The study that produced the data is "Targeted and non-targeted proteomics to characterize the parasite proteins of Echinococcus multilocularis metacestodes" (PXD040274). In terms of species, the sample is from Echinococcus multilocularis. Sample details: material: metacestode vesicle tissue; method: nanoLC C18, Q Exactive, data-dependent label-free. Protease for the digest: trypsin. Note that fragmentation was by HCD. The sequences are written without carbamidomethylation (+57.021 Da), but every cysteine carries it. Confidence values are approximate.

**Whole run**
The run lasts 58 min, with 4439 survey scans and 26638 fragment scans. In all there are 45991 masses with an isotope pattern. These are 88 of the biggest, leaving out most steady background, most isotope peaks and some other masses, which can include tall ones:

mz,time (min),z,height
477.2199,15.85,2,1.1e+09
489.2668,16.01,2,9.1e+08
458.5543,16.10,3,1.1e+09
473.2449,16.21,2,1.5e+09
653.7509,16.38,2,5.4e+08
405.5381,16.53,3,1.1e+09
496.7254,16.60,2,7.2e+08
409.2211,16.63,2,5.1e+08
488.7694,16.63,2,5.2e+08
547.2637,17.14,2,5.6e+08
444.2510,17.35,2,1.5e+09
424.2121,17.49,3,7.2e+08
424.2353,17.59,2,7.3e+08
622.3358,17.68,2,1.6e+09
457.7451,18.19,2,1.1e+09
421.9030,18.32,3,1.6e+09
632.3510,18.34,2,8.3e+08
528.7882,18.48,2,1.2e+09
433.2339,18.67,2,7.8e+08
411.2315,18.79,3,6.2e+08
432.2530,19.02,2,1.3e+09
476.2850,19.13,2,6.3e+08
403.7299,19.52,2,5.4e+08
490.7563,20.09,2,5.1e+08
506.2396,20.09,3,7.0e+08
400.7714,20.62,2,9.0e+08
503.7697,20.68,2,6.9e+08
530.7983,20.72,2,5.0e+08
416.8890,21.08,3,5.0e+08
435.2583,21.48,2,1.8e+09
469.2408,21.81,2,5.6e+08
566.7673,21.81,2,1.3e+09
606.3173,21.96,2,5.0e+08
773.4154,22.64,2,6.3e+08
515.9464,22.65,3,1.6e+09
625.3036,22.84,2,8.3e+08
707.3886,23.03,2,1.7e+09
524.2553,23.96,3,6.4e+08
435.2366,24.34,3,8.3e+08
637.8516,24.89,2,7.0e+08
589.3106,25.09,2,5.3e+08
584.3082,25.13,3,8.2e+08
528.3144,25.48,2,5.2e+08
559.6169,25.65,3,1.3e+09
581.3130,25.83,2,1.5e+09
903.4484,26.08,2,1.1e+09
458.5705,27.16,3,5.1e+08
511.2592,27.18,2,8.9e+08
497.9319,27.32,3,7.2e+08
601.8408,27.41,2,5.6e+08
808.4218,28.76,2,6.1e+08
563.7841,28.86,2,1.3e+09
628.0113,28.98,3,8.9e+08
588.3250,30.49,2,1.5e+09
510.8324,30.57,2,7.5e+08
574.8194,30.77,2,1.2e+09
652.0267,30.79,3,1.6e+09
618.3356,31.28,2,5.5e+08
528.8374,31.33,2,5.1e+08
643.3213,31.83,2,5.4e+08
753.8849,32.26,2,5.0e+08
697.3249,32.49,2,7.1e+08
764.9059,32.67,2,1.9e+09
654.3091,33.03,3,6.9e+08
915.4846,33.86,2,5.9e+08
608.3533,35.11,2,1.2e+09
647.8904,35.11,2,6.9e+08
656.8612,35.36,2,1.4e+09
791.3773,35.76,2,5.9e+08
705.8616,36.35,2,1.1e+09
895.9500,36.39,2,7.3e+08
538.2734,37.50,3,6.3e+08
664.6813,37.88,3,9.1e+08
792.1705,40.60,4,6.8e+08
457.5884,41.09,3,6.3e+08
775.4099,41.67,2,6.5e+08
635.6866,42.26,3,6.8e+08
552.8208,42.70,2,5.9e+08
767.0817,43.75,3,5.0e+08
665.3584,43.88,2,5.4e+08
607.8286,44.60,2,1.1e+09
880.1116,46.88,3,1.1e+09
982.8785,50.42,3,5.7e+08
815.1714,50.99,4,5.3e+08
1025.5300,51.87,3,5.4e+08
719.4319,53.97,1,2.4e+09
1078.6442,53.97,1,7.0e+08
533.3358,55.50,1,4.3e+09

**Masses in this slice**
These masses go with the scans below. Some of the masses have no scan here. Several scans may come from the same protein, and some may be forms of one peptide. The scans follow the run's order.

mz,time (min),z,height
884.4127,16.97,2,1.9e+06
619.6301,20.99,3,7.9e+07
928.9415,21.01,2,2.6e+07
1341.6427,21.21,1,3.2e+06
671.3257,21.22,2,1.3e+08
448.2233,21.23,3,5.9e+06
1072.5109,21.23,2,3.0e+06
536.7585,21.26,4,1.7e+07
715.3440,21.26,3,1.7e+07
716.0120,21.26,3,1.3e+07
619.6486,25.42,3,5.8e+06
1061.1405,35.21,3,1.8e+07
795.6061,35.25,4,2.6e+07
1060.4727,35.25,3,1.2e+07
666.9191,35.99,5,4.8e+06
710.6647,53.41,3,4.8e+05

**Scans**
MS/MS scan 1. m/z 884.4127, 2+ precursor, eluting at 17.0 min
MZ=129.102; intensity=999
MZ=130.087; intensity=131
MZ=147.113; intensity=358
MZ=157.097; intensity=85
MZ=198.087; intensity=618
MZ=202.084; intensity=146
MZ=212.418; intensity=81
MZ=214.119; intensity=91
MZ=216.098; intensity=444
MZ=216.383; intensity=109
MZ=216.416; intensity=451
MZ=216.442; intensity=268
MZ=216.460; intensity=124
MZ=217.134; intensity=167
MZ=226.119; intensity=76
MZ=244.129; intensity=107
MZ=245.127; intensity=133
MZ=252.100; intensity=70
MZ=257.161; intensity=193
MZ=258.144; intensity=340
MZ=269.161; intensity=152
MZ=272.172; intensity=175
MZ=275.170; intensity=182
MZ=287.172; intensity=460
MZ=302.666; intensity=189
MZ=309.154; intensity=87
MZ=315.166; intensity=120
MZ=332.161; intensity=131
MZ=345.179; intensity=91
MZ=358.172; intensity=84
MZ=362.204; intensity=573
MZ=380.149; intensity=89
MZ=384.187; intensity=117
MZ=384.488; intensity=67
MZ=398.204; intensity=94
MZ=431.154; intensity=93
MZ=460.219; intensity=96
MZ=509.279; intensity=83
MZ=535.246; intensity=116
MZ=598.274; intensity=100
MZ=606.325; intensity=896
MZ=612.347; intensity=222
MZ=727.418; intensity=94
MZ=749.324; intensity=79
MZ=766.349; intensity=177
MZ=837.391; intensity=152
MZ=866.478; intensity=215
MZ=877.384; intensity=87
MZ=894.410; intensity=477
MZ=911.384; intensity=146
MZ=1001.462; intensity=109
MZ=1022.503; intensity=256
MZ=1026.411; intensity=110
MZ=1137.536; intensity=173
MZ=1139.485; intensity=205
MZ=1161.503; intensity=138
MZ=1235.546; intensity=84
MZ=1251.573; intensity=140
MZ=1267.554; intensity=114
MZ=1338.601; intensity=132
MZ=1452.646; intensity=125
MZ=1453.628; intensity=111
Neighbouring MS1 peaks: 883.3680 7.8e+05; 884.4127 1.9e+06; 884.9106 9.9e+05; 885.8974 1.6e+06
Proposed peptide: ASGVNSNDKGACPFSQK selected as M+1 (prob. 90%)
Assignments: y1-H2O (129.102), y1-NH3 (130.087), y1 (147.113), internal-GV (157.097), b3-H2O (198.087), internal-NS (202.084), internal-VN (214.119), b3 (216.098), internal-PF-CO (217.134), internal-DK (244.129), internal-PF (245.127), y2-H2O (257.161), y2-NH3 (258.144), y2 (275.170), a4 (287.172), b4 (315.166), internal-PFS (332.161), y3-NH3 (345.179), internal-NDK (358.172), y3 (362.204), internal-NSND (431.154), internal-PFSQ (460.219), y4 (509.279), y5 (606.325), y6-NH3 (749.324), y6 (766.349), y7 (837.391), y8-NH3 (877.384), y8 (894.410), b11 (1001.462), y9 (1022.503), y10 (1137.536), b12 (1161.503), y11 (1251.573), y12 (1338.601), y13 (1452.646)

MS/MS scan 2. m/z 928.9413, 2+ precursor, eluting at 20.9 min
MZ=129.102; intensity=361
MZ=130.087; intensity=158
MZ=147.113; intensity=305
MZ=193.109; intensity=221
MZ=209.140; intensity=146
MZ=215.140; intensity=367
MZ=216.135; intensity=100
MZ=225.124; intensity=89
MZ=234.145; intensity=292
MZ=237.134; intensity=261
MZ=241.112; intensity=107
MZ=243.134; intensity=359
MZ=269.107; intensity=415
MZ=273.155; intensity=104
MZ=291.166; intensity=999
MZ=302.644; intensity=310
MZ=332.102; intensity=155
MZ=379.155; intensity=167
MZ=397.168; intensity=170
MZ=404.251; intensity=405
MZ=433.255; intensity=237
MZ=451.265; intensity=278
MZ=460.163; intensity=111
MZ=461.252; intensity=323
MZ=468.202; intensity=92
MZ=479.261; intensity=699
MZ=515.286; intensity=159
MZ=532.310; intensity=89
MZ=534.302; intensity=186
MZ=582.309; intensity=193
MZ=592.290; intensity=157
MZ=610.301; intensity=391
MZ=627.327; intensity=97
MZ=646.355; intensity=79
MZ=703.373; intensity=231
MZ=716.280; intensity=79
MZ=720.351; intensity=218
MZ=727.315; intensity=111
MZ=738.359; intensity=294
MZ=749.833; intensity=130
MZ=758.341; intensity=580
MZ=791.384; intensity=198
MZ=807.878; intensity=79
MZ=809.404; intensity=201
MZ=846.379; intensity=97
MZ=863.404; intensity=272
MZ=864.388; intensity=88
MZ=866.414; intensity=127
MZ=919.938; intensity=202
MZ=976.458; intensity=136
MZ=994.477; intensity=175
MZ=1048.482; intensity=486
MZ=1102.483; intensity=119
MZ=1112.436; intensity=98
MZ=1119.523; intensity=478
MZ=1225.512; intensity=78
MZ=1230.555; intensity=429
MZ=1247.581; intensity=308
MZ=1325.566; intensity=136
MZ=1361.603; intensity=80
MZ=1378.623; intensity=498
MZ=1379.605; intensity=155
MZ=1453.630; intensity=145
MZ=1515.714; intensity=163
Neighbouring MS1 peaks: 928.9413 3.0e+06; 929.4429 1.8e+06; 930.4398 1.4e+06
Proposed peptide: ELVHMQAGQCGNQIGSK (prob. 99%)
Assignments: y1-H2O (129.102), y1-NH3 (130.087), y1 (147.113), internal-VH-CO (209.140), a2 (215.140), y2-H2O (216.135), b2-H2O (225.124), y2 (234.145), internal-VH (237.134), internal-HM-CO (241.112), b2 (243.134), internal-HM (269.107), y3-H2O (273.155), y3 (291.166), internal-CGN (332.102), internal-HMQ (397.168), y4 (404.251), a4 (451.265), internal-QCGN (460.163), b4-H2O (461.252), internal-HMQA (468.202), b4 (479.261), y5-NH3 (515.286), y5 (532.310), a5 (582.309), b5-H2O (592.290), b5 (610.301), y6 (646.355), y7 (703.373), b6-H2O (720.351), b13^2+ (727.315), b6 (738.359), y14-NH3^2+ (749.833), y14^2+ (758.341), b7-H2O (791.384), y15^2+ (807.878), b7 (809.404), y8-NH3 (846.379), y8 (863.404), b8 (866.414), parent-H2O^2+ (919.938), b9-H2O (976.458), b9 (994.477), y10 (1048.482), y11 (1119.523), y12-NH3 (1230.555), y12 (1247.581), b12 (1325.566), y13-NH3 (1361.603), y13 (1378.623), b13 (1453.630)

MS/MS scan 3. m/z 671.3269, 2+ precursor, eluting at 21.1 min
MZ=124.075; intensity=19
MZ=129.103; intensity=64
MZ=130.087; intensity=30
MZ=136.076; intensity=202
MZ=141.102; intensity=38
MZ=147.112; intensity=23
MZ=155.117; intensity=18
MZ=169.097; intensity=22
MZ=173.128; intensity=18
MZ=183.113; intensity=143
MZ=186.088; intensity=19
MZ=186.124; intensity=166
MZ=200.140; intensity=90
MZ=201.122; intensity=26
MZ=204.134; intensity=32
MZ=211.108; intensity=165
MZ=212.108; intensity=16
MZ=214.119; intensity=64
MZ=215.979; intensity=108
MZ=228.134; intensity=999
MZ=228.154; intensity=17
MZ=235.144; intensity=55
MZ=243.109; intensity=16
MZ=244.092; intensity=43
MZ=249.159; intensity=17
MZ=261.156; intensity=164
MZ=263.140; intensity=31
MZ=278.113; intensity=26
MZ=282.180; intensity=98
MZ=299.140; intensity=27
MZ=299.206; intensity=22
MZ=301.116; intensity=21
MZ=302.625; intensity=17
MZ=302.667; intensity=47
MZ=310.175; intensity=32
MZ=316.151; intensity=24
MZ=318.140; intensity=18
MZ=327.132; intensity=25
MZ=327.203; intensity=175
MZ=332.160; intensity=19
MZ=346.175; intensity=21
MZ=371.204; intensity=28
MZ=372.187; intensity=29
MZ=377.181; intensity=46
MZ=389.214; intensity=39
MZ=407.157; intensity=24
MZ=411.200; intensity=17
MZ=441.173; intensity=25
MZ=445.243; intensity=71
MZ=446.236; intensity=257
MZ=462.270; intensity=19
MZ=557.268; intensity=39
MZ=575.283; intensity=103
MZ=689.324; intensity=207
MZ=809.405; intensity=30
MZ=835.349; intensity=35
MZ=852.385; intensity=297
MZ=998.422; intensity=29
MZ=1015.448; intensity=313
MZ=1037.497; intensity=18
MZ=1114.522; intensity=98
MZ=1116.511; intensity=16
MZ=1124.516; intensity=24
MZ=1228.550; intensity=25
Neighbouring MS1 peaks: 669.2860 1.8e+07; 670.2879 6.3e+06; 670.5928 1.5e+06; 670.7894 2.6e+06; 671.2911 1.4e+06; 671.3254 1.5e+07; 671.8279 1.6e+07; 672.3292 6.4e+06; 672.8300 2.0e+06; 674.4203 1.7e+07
Proposed peptide: INVYYNEGQGGK (prob. 99%)
Assignments: y1-H2O (129.103), y1-NH3 (130.087), immonium Y (136.076), y1 (147.112), internal-GQ (186.088), y2-H2O (186.124), a2 (200.140), y2 (204.134), b2-NH3 (211.108), internal-NV (214.119), b2 (228.134), internal-VY-CO (235.144), internal-GQG (243.109), internal-NE (244.092), y3 (261.156), internal-VY (263.140), internal-YN (278.113), internal-YY-CO (299.140), a3 (299.206), internal-NEG (301.116), b3-NH3 (310.175), internal-YY (327.132), b3 (327.203), y4-H2O (371.204), y4-NH3 (372.187), internal-NVY (377.181), y4 (389.214), internal-YNE (407.157), y5 (446.236), y6-H2O (557.268), y6 (575.283), y7 (689.324), y8 (852.385), y9-NH3 (998.422), y9 (1015.448), y10 (1114.522), y11 (1228.550)

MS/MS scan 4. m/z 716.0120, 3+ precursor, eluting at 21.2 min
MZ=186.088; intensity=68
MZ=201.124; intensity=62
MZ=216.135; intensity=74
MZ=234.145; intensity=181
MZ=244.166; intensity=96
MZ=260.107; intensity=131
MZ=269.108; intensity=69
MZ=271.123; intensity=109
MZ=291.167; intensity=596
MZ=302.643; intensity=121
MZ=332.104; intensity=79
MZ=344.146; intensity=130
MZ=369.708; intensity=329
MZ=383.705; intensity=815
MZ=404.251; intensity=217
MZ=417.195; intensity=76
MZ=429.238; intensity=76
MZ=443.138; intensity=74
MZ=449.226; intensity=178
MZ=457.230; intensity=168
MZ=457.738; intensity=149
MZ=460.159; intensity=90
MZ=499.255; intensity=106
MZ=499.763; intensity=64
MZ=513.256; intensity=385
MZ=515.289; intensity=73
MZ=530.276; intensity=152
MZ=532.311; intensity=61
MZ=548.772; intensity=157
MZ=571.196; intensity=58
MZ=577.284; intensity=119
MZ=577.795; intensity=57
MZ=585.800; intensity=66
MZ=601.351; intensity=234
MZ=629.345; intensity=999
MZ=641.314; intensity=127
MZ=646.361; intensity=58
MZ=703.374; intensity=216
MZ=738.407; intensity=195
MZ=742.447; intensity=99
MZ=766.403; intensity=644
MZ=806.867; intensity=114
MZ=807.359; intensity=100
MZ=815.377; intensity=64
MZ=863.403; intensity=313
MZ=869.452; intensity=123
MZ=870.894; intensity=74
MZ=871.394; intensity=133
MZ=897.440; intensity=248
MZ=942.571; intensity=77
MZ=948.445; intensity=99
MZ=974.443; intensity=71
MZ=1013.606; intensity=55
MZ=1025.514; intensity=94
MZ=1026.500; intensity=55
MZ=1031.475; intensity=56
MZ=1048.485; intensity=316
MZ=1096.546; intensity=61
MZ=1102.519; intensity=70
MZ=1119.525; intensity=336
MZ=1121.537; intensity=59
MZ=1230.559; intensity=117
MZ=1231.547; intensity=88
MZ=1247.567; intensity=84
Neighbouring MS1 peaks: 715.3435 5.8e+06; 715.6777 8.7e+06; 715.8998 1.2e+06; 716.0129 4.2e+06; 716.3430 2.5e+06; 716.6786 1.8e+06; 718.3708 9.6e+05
Proposed peptide: MRELVHMQAGQCGNQIGSK selected as M+2 (prob. 99%)
Assignments: internal-GQ (186.088), y2-H2O (216.135), y2 (234.145), internal-MQ (260.107), internal-HM (269.108), b2-NH3 (271.123), y3 (291.167), internal-CGN (332.104), b6^2+ (383.705), y4 (404.251), b3 (417.195), b7^2+ (449.226), internal-QCGN (460.159), b8^2+ (513.256), y5-NH3 (515.289), b4 (530.276), y5 (532.311), b9^2+ (548.772), b10^2+ (577.284), a5 (601.351), b5 (629.345), b11^2+ (641.314), y6 (646.361), y7 (703.374), a6 (738.407), b6 (766.403), b14^2+ (806.867), y8 (863.403), a7 (869.452), b15^2+ (870.894), b15^2+ isotope (871.394), b7 (897.440), y9-NH3 (974.443), b8 (1025.514), y10 (1048.485), b9 (1096.546), y11 (1119.525), y12-NH3 (1230.559), y12 (1247.567)

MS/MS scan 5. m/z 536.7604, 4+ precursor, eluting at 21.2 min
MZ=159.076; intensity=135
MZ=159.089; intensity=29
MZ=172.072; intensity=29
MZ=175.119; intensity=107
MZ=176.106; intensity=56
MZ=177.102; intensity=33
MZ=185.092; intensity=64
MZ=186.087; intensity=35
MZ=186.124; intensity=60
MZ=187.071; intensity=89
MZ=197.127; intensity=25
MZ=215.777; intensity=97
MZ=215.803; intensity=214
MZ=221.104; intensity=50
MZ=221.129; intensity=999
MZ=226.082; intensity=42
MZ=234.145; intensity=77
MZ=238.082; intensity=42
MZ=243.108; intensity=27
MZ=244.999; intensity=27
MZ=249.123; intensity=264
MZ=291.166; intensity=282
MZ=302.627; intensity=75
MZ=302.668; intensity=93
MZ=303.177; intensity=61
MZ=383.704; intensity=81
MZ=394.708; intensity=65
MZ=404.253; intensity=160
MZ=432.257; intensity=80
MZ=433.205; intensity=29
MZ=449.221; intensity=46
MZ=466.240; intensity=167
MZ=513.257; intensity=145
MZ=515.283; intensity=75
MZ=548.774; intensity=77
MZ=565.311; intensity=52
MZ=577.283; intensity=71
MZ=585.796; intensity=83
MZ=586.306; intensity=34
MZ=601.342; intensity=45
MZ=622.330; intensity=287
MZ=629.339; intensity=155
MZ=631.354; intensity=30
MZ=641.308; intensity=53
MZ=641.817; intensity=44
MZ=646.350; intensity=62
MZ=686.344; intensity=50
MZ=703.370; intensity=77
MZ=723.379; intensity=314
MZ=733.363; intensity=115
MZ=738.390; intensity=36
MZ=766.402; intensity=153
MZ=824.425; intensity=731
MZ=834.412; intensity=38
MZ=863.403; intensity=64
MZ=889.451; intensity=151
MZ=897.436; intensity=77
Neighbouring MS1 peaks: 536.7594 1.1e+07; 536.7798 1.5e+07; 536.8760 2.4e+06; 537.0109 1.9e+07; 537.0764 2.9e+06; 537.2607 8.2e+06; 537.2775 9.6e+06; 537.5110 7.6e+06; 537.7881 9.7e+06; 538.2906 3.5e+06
Against scan 2, this peptide measures about 287.14 Da heavier. Recurring here: that scan's y2, y3, y4, y6, y7 and y8. Moved by the same mass: that scan's b4 to 766.402 (b6 here), b5 to 897.436 (b7 here).
Proposed peptide: MRELVHMQAGQCGNQIGSK (prob. 99%)
Assignments: y2 (234.145), y3 (291.166), b6^2+ (383.704), y4 (404.253), b7^2+ (449.221), b8^2+ (513.257), y5-NH3 (515.283), b9^2+ (548.774), b10^2+ (577.283), b5 (629.339), b11^2+ (641.308), y6 (646.350), y7-NH3 (686.344), y7 (703.370), b6 (766.402), y8 (863.403), b7 (897.436)

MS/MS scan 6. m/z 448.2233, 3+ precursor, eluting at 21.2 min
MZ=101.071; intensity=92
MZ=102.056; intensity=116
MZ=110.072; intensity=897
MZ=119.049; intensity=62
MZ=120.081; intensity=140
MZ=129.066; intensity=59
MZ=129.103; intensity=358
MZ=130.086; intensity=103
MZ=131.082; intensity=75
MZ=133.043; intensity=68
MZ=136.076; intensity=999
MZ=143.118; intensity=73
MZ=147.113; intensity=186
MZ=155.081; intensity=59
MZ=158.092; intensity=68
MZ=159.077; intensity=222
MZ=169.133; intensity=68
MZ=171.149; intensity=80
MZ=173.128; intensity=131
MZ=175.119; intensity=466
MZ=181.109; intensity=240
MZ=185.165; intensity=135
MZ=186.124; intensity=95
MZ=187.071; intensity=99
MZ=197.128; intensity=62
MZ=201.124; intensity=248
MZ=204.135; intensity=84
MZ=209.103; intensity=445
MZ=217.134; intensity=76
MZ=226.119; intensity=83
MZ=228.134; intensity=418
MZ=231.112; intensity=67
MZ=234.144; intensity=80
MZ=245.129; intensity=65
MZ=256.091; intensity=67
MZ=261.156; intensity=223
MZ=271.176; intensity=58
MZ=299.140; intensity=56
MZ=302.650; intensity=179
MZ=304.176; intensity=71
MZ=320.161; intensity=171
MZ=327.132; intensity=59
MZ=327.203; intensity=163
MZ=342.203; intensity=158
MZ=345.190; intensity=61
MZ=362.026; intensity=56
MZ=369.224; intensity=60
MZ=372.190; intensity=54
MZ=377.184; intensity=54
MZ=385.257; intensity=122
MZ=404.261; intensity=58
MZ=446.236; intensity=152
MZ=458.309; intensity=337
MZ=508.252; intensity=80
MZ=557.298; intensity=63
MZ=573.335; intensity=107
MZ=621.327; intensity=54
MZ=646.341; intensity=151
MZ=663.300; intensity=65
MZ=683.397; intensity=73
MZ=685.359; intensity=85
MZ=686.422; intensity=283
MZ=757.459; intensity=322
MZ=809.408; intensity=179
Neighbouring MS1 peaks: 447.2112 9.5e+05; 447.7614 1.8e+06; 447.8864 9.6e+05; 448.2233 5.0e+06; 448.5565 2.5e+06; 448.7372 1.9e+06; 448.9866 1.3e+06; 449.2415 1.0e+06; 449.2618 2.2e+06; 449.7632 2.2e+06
Proposed peptide: INVYYNEGQGGK selected as M+1 (prob. 90%)
Assignments: immonium Q (101.071), immonium E (102.056), y1-H2O (129.103), y1-NH3 (130.086), y3^2+ (131.082), immonium Y (136.076), y1 (147.113), y2-H2O (186.124), y2 (204.135), b2 (228.134), y3 (261.156), b3 (327.203), y4-NH3 (372.190), internal-NVY (377.184), y5 (446.236)

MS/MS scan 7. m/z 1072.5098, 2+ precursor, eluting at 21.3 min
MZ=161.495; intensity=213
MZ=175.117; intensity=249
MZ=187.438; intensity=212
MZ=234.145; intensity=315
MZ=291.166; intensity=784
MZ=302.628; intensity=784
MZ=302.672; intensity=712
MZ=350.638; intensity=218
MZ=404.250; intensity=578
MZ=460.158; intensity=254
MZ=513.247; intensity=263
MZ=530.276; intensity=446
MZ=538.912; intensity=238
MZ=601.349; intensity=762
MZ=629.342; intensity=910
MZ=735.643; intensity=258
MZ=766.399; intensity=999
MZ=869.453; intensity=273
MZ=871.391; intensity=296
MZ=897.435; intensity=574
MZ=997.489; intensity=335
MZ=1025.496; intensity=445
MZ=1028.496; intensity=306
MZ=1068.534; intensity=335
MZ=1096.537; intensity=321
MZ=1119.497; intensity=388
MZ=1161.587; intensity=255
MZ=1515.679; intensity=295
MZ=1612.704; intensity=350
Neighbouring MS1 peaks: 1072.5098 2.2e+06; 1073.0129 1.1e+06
Same neutral mass as scan 5, at another charge and at about the same time. Shared peaks include scan 5's b5, b6, b7, y2, y3 and y4.
Proposed peptide: MRELVHMQAGQCGNQIGSK (prob. 99%)
Assignments: y2 (234.145), y3 (291.166), y4 (404.250), internal-QCGN (460.158), b4-NH3 (513.247), b4 (530.276), a5 (601.349), b5 (629.342), b6 (766.399), a7 (869.453), b7 (897.435), b8 (1025.496), b9 (1096.537), y14 (1515.679), b14 (1612.704)

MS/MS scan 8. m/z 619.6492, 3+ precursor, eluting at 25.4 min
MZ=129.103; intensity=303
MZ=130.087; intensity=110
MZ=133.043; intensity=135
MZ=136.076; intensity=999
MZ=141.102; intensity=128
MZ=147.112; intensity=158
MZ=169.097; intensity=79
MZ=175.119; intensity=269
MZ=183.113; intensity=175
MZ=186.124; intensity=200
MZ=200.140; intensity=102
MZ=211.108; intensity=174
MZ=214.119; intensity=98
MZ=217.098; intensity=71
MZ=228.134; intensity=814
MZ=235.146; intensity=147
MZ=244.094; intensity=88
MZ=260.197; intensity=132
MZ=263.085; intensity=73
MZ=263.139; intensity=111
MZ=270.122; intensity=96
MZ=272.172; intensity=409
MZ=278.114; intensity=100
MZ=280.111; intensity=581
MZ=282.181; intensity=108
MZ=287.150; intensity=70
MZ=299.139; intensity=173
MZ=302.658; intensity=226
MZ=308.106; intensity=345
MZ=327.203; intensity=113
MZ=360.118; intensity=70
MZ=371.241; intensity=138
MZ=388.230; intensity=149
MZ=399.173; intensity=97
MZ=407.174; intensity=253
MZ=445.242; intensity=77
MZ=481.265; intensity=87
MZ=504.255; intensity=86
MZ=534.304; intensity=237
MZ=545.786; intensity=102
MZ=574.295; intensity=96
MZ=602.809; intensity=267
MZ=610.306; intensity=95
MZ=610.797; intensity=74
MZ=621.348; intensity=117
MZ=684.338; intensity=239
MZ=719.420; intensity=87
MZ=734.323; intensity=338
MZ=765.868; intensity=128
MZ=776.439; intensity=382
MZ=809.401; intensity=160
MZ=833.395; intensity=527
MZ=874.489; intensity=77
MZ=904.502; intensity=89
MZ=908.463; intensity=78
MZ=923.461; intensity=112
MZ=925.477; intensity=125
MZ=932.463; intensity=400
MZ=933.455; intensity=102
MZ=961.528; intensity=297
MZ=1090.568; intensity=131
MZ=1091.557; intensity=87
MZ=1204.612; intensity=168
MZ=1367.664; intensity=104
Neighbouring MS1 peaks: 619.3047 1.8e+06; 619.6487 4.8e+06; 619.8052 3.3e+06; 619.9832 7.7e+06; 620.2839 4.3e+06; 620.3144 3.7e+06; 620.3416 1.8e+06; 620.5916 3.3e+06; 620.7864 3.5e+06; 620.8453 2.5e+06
Against scan 3, the neutral mass is about 515.29 Da heavier. Recurring here: that scan's b2 and b3. Shifted by that mass: scan 3's y2 to 719.420 (y6 here), y3 to 776.439 (y7 here), y4 to 904.502 (y8 here), y5 to 961.528 (y9 here), y6 to 1090.568 (y10 here).
Proposed peptide: INVYYNEGQGGKYVPR (prob. 99%)
Assignments: immonium Y (136.076), y1 (175.119), y3^2+ (186.124), a2 (200.140), b2-NH3 (211.108), internal-NV (214.119), b2 (228.134), internal-VY-CO (235.146), internal-NE (244.094), internal-VY (263.139), y2 (272.172), internal-YN (278.114), b3 (327.203), y3 (371.241), y9^2+ (481.265), y4 (534.304), y10^2+ (545.786), y11^2+ (602.809), y12^2+ (684.338), y6 (719.420), y13^2+ (765.868), y7 (776.439), b15-NH3^2+ (833.395), y8 (904.502), y9 (961.528), y10 (1090.568), y11 (1204.612), y12 (1367.664)

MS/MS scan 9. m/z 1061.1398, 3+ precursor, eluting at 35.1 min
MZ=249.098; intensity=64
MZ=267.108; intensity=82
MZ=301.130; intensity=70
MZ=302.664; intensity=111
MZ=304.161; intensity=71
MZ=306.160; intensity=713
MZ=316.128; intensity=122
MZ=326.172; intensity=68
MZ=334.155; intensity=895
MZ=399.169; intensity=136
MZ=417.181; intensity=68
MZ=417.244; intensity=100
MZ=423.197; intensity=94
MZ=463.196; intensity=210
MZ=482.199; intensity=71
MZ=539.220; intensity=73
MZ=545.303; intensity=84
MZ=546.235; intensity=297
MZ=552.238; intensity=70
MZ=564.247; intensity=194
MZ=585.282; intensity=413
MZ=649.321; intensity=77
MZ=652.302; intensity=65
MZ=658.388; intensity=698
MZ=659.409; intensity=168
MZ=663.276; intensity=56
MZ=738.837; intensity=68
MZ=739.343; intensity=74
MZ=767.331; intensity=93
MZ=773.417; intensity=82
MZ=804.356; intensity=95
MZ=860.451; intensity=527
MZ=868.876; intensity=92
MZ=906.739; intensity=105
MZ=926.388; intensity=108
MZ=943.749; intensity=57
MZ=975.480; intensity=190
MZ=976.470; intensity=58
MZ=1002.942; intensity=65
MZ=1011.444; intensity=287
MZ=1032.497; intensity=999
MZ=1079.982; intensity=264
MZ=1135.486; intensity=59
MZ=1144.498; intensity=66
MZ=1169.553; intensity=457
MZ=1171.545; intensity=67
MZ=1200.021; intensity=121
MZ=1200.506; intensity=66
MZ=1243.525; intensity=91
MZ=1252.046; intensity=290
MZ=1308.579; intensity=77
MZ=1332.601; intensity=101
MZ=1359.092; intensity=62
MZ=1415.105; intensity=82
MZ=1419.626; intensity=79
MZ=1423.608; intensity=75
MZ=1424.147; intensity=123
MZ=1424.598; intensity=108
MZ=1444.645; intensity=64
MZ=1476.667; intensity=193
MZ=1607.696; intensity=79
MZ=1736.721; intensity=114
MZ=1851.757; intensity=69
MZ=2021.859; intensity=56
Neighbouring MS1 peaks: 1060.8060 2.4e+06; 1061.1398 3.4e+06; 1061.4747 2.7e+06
Proposed peptide: FWETISQEHGIDEMGSYHGDSDLQLER selected as M+2 (prob. 99%)
Assignments: internal-EH-H2O (249.098), internal-EH (267.108), internal-YH (301.130), y2 (304.161), a2 (306.160), internal-WE (316.128), b2 (334.155), y3 (417.244), internal-HGID (423.197), b3 (463.196), internal-SQEH (482.199), y4 (545.303), b4-H2O (546.235), b4 (564.247), y10^2+ (585.282), y5 (658.388), y13^2+ (738.837), y13^2+ isotope (739.343), y6 (773.417), y14^2+ (804.356), y7 (860.451), y15^2+ (868.876), y16^2+ (926.388), y8 (975.480), y18-NH3^2+ (1002.942), y18^2+ (1011.444), y9 (1032.497), y19^2+ (1079.982), y20-H2O^2+ (1135.486), y20^2+ (1144.498), y10 (1169.553), y21-NH3^2+ (1200.021), y22-NH3^2+ (1243.525), y22^2+ (1252.046), y23^2+ (1308.579), y11 (1332.601), y24^2+ (1359.092), y25-NH3^2+ (1415.105), y12 (1419.626), y25^2+ (1423.608), y13 (1476.667), y14 (1607.696), y15 (1736.721), y16 (1851.757), y18 (2021.859)

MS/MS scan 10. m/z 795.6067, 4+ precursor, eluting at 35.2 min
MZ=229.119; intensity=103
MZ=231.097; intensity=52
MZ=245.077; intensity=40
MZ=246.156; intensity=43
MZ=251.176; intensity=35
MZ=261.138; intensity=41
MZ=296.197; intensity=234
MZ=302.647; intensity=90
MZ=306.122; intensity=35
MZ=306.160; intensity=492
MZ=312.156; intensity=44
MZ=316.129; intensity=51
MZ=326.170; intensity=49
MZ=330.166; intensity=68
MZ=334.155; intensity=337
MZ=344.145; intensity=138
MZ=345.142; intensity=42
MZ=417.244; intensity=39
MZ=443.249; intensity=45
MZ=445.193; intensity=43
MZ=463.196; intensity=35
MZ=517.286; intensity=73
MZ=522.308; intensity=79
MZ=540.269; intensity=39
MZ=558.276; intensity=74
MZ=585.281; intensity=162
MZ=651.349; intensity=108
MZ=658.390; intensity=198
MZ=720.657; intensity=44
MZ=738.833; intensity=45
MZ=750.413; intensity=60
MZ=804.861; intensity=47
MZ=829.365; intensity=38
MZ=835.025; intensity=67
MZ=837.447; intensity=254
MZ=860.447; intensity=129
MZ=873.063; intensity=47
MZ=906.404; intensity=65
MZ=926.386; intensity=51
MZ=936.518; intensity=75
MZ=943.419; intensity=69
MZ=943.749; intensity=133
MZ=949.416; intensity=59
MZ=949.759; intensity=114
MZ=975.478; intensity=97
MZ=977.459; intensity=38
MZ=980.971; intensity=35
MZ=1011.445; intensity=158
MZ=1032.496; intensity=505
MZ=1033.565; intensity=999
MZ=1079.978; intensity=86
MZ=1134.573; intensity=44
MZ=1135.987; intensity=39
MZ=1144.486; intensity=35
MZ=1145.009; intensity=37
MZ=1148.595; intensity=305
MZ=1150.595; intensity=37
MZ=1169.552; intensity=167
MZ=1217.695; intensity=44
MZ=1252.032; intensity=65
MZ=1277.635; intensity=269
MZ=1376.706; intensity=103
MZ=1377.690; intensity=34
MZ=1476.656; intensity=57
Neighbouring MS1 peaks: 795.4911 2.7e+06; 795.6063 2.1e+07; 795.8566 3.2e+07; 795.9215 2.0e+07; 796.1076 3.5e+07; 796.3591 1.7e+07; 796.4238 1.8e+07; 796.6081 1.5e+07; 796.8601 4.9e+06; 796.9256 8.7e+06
Proposed peptide: FWETISQEHGIDEMGSYHGDSDLQLER (prob. 99%)
Assignments: internal-ID (229.119), internal-ET (231.097), internal-DE (245.077), a2 (306.160), internal-WE (316.129), b2 (334.155), internal-SQE (345.142), y3 (417.244), b3-H2O (445.193), b3 (463.196), y10^2+ (585.281), y5 (658.390), y13^2+ (738.833), y22^3+ (835.025), y7 (860.447), y24^3+ (906.404), y16^2+ (926.386), y25^3+ (949.416), y25^3+ isotope (949.759), y8 (975.478), y18^2+ (1011.445), y9 (1032.496), y19^2+ (1079.978), y20-NH3^2+ (1135.987), y20^2+ (1144.486), y10 (1169.552), y22^2+ (1252.032), y13 (1476.656)
Another precursor seems to contribute: LTVEDPVSVEYIAR, 2+, precursor 795.92. Ions: y2 (246.156), b4 (443.249), b5 (558.276), y5 (651.349), y6 (750.413), y7 (837.447), y8 (936.518), y9 (1033.565), y10 (1148.595), y11 (1277.635), y12 (1376.706)

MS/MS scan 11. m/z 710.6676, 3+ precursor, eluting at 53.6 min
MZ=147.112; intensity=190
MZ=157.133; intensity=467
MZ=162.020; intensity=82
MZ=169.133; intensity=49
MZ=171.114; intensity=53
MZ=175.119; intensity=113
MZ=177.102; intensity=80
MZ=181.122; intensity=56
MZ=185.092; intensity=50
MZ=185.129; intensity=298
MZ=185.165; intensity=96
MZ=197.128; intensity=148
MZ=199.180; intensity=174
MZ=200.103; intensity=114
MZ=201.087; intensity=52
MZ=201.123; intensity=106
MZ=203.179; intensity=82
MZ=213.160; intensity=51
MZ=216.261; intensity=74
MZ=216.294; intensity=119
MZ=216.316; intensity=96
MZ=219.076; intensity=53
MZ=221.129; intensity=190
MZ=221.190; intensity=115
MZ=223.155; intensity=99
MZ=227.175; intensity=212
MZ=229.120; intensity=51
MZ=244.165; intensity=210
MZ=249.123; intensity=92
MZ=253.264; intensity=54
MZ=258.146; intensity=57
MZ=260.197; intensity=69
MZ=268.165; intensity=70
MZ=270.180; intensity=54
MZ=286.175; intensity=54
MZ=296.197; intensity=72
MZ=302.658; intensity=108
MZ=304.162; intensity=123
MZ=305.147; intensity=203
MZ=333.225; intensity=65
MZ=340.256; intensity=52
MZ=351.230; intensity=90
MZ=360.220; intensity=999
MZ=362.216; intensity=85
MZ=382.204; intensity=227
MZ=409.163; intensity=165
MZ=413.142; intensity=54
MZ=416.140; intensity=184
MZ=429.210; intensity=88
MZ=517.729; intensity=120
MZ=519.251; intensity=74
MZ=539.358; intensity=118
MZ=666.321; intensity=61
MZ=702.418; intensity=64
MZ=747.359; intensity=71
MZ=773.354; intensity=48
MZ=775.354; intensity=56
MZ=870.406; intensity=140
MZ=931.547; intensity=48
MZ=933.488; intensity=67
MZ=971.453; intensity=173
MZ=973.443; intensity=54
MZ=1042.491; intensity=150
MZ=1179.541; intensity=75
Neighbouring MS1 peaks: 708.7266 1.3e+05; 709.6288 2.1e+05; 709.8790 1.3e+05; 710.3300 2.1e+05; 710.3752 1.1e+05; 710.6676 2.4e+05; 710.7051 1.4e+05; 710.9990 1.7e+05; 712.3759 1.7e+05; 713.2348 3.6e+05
Proposed peptide: no reliable match

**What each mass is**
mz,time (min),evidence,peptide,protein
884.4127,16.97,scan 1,ASGVNSNDKGACPFSQK selected as M+1,-
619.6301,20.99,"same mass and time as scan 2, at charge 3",ELVHMQAGQCGNQIGSK,TUB-3
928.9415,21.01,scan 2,ELVHMQAGQCGNQIGSK,TUB-3
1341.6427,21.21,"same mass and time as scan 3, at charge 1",INVYYNEGQGGK,TUB-3
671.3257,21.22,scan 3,INVYYNEGQGGK,TUB-3
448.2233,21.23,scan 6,INVYYNEGQGGK selected as M+1,TUB-3
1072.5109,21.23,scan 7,MRELVHMQAGQCGNQIGSK,TUB-3
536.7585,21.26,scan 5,MRELVHMQAGQCGNQIGSK,TUB-3
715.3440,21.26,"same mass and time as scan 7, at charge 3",MRELVHMQAGQCGNQIGSK,TUB-3
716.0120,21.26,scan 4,MRELVHMQAGQCGNQIGSK selected as M+2,TUB-3
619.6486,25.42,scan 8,INVYYNEGQGGKYVPR,TUB-3
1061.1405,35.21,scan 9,FWETISQEHGIDEMGSYHGDSDLQLER selected as M+2,TUB-3
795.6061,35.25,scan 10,FWETISQEHGIDEMGSYHGDSDLQLER,TUB-3
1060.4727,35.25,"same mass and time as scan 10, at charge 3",FWETISQEHGIDEMGSYHGDSDLQLER,TUB-3
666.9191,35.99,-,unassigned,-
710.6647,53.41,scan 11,unassigned,-

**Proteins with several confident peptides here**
- Scans 2, 3, 4, 5, 6, 7, 8, 9 and 10: 5 peptides of Tubulin beta-3 chain (TUB-3, Q9NFZ5). These scans cover residues 1-62 of its 443 residues.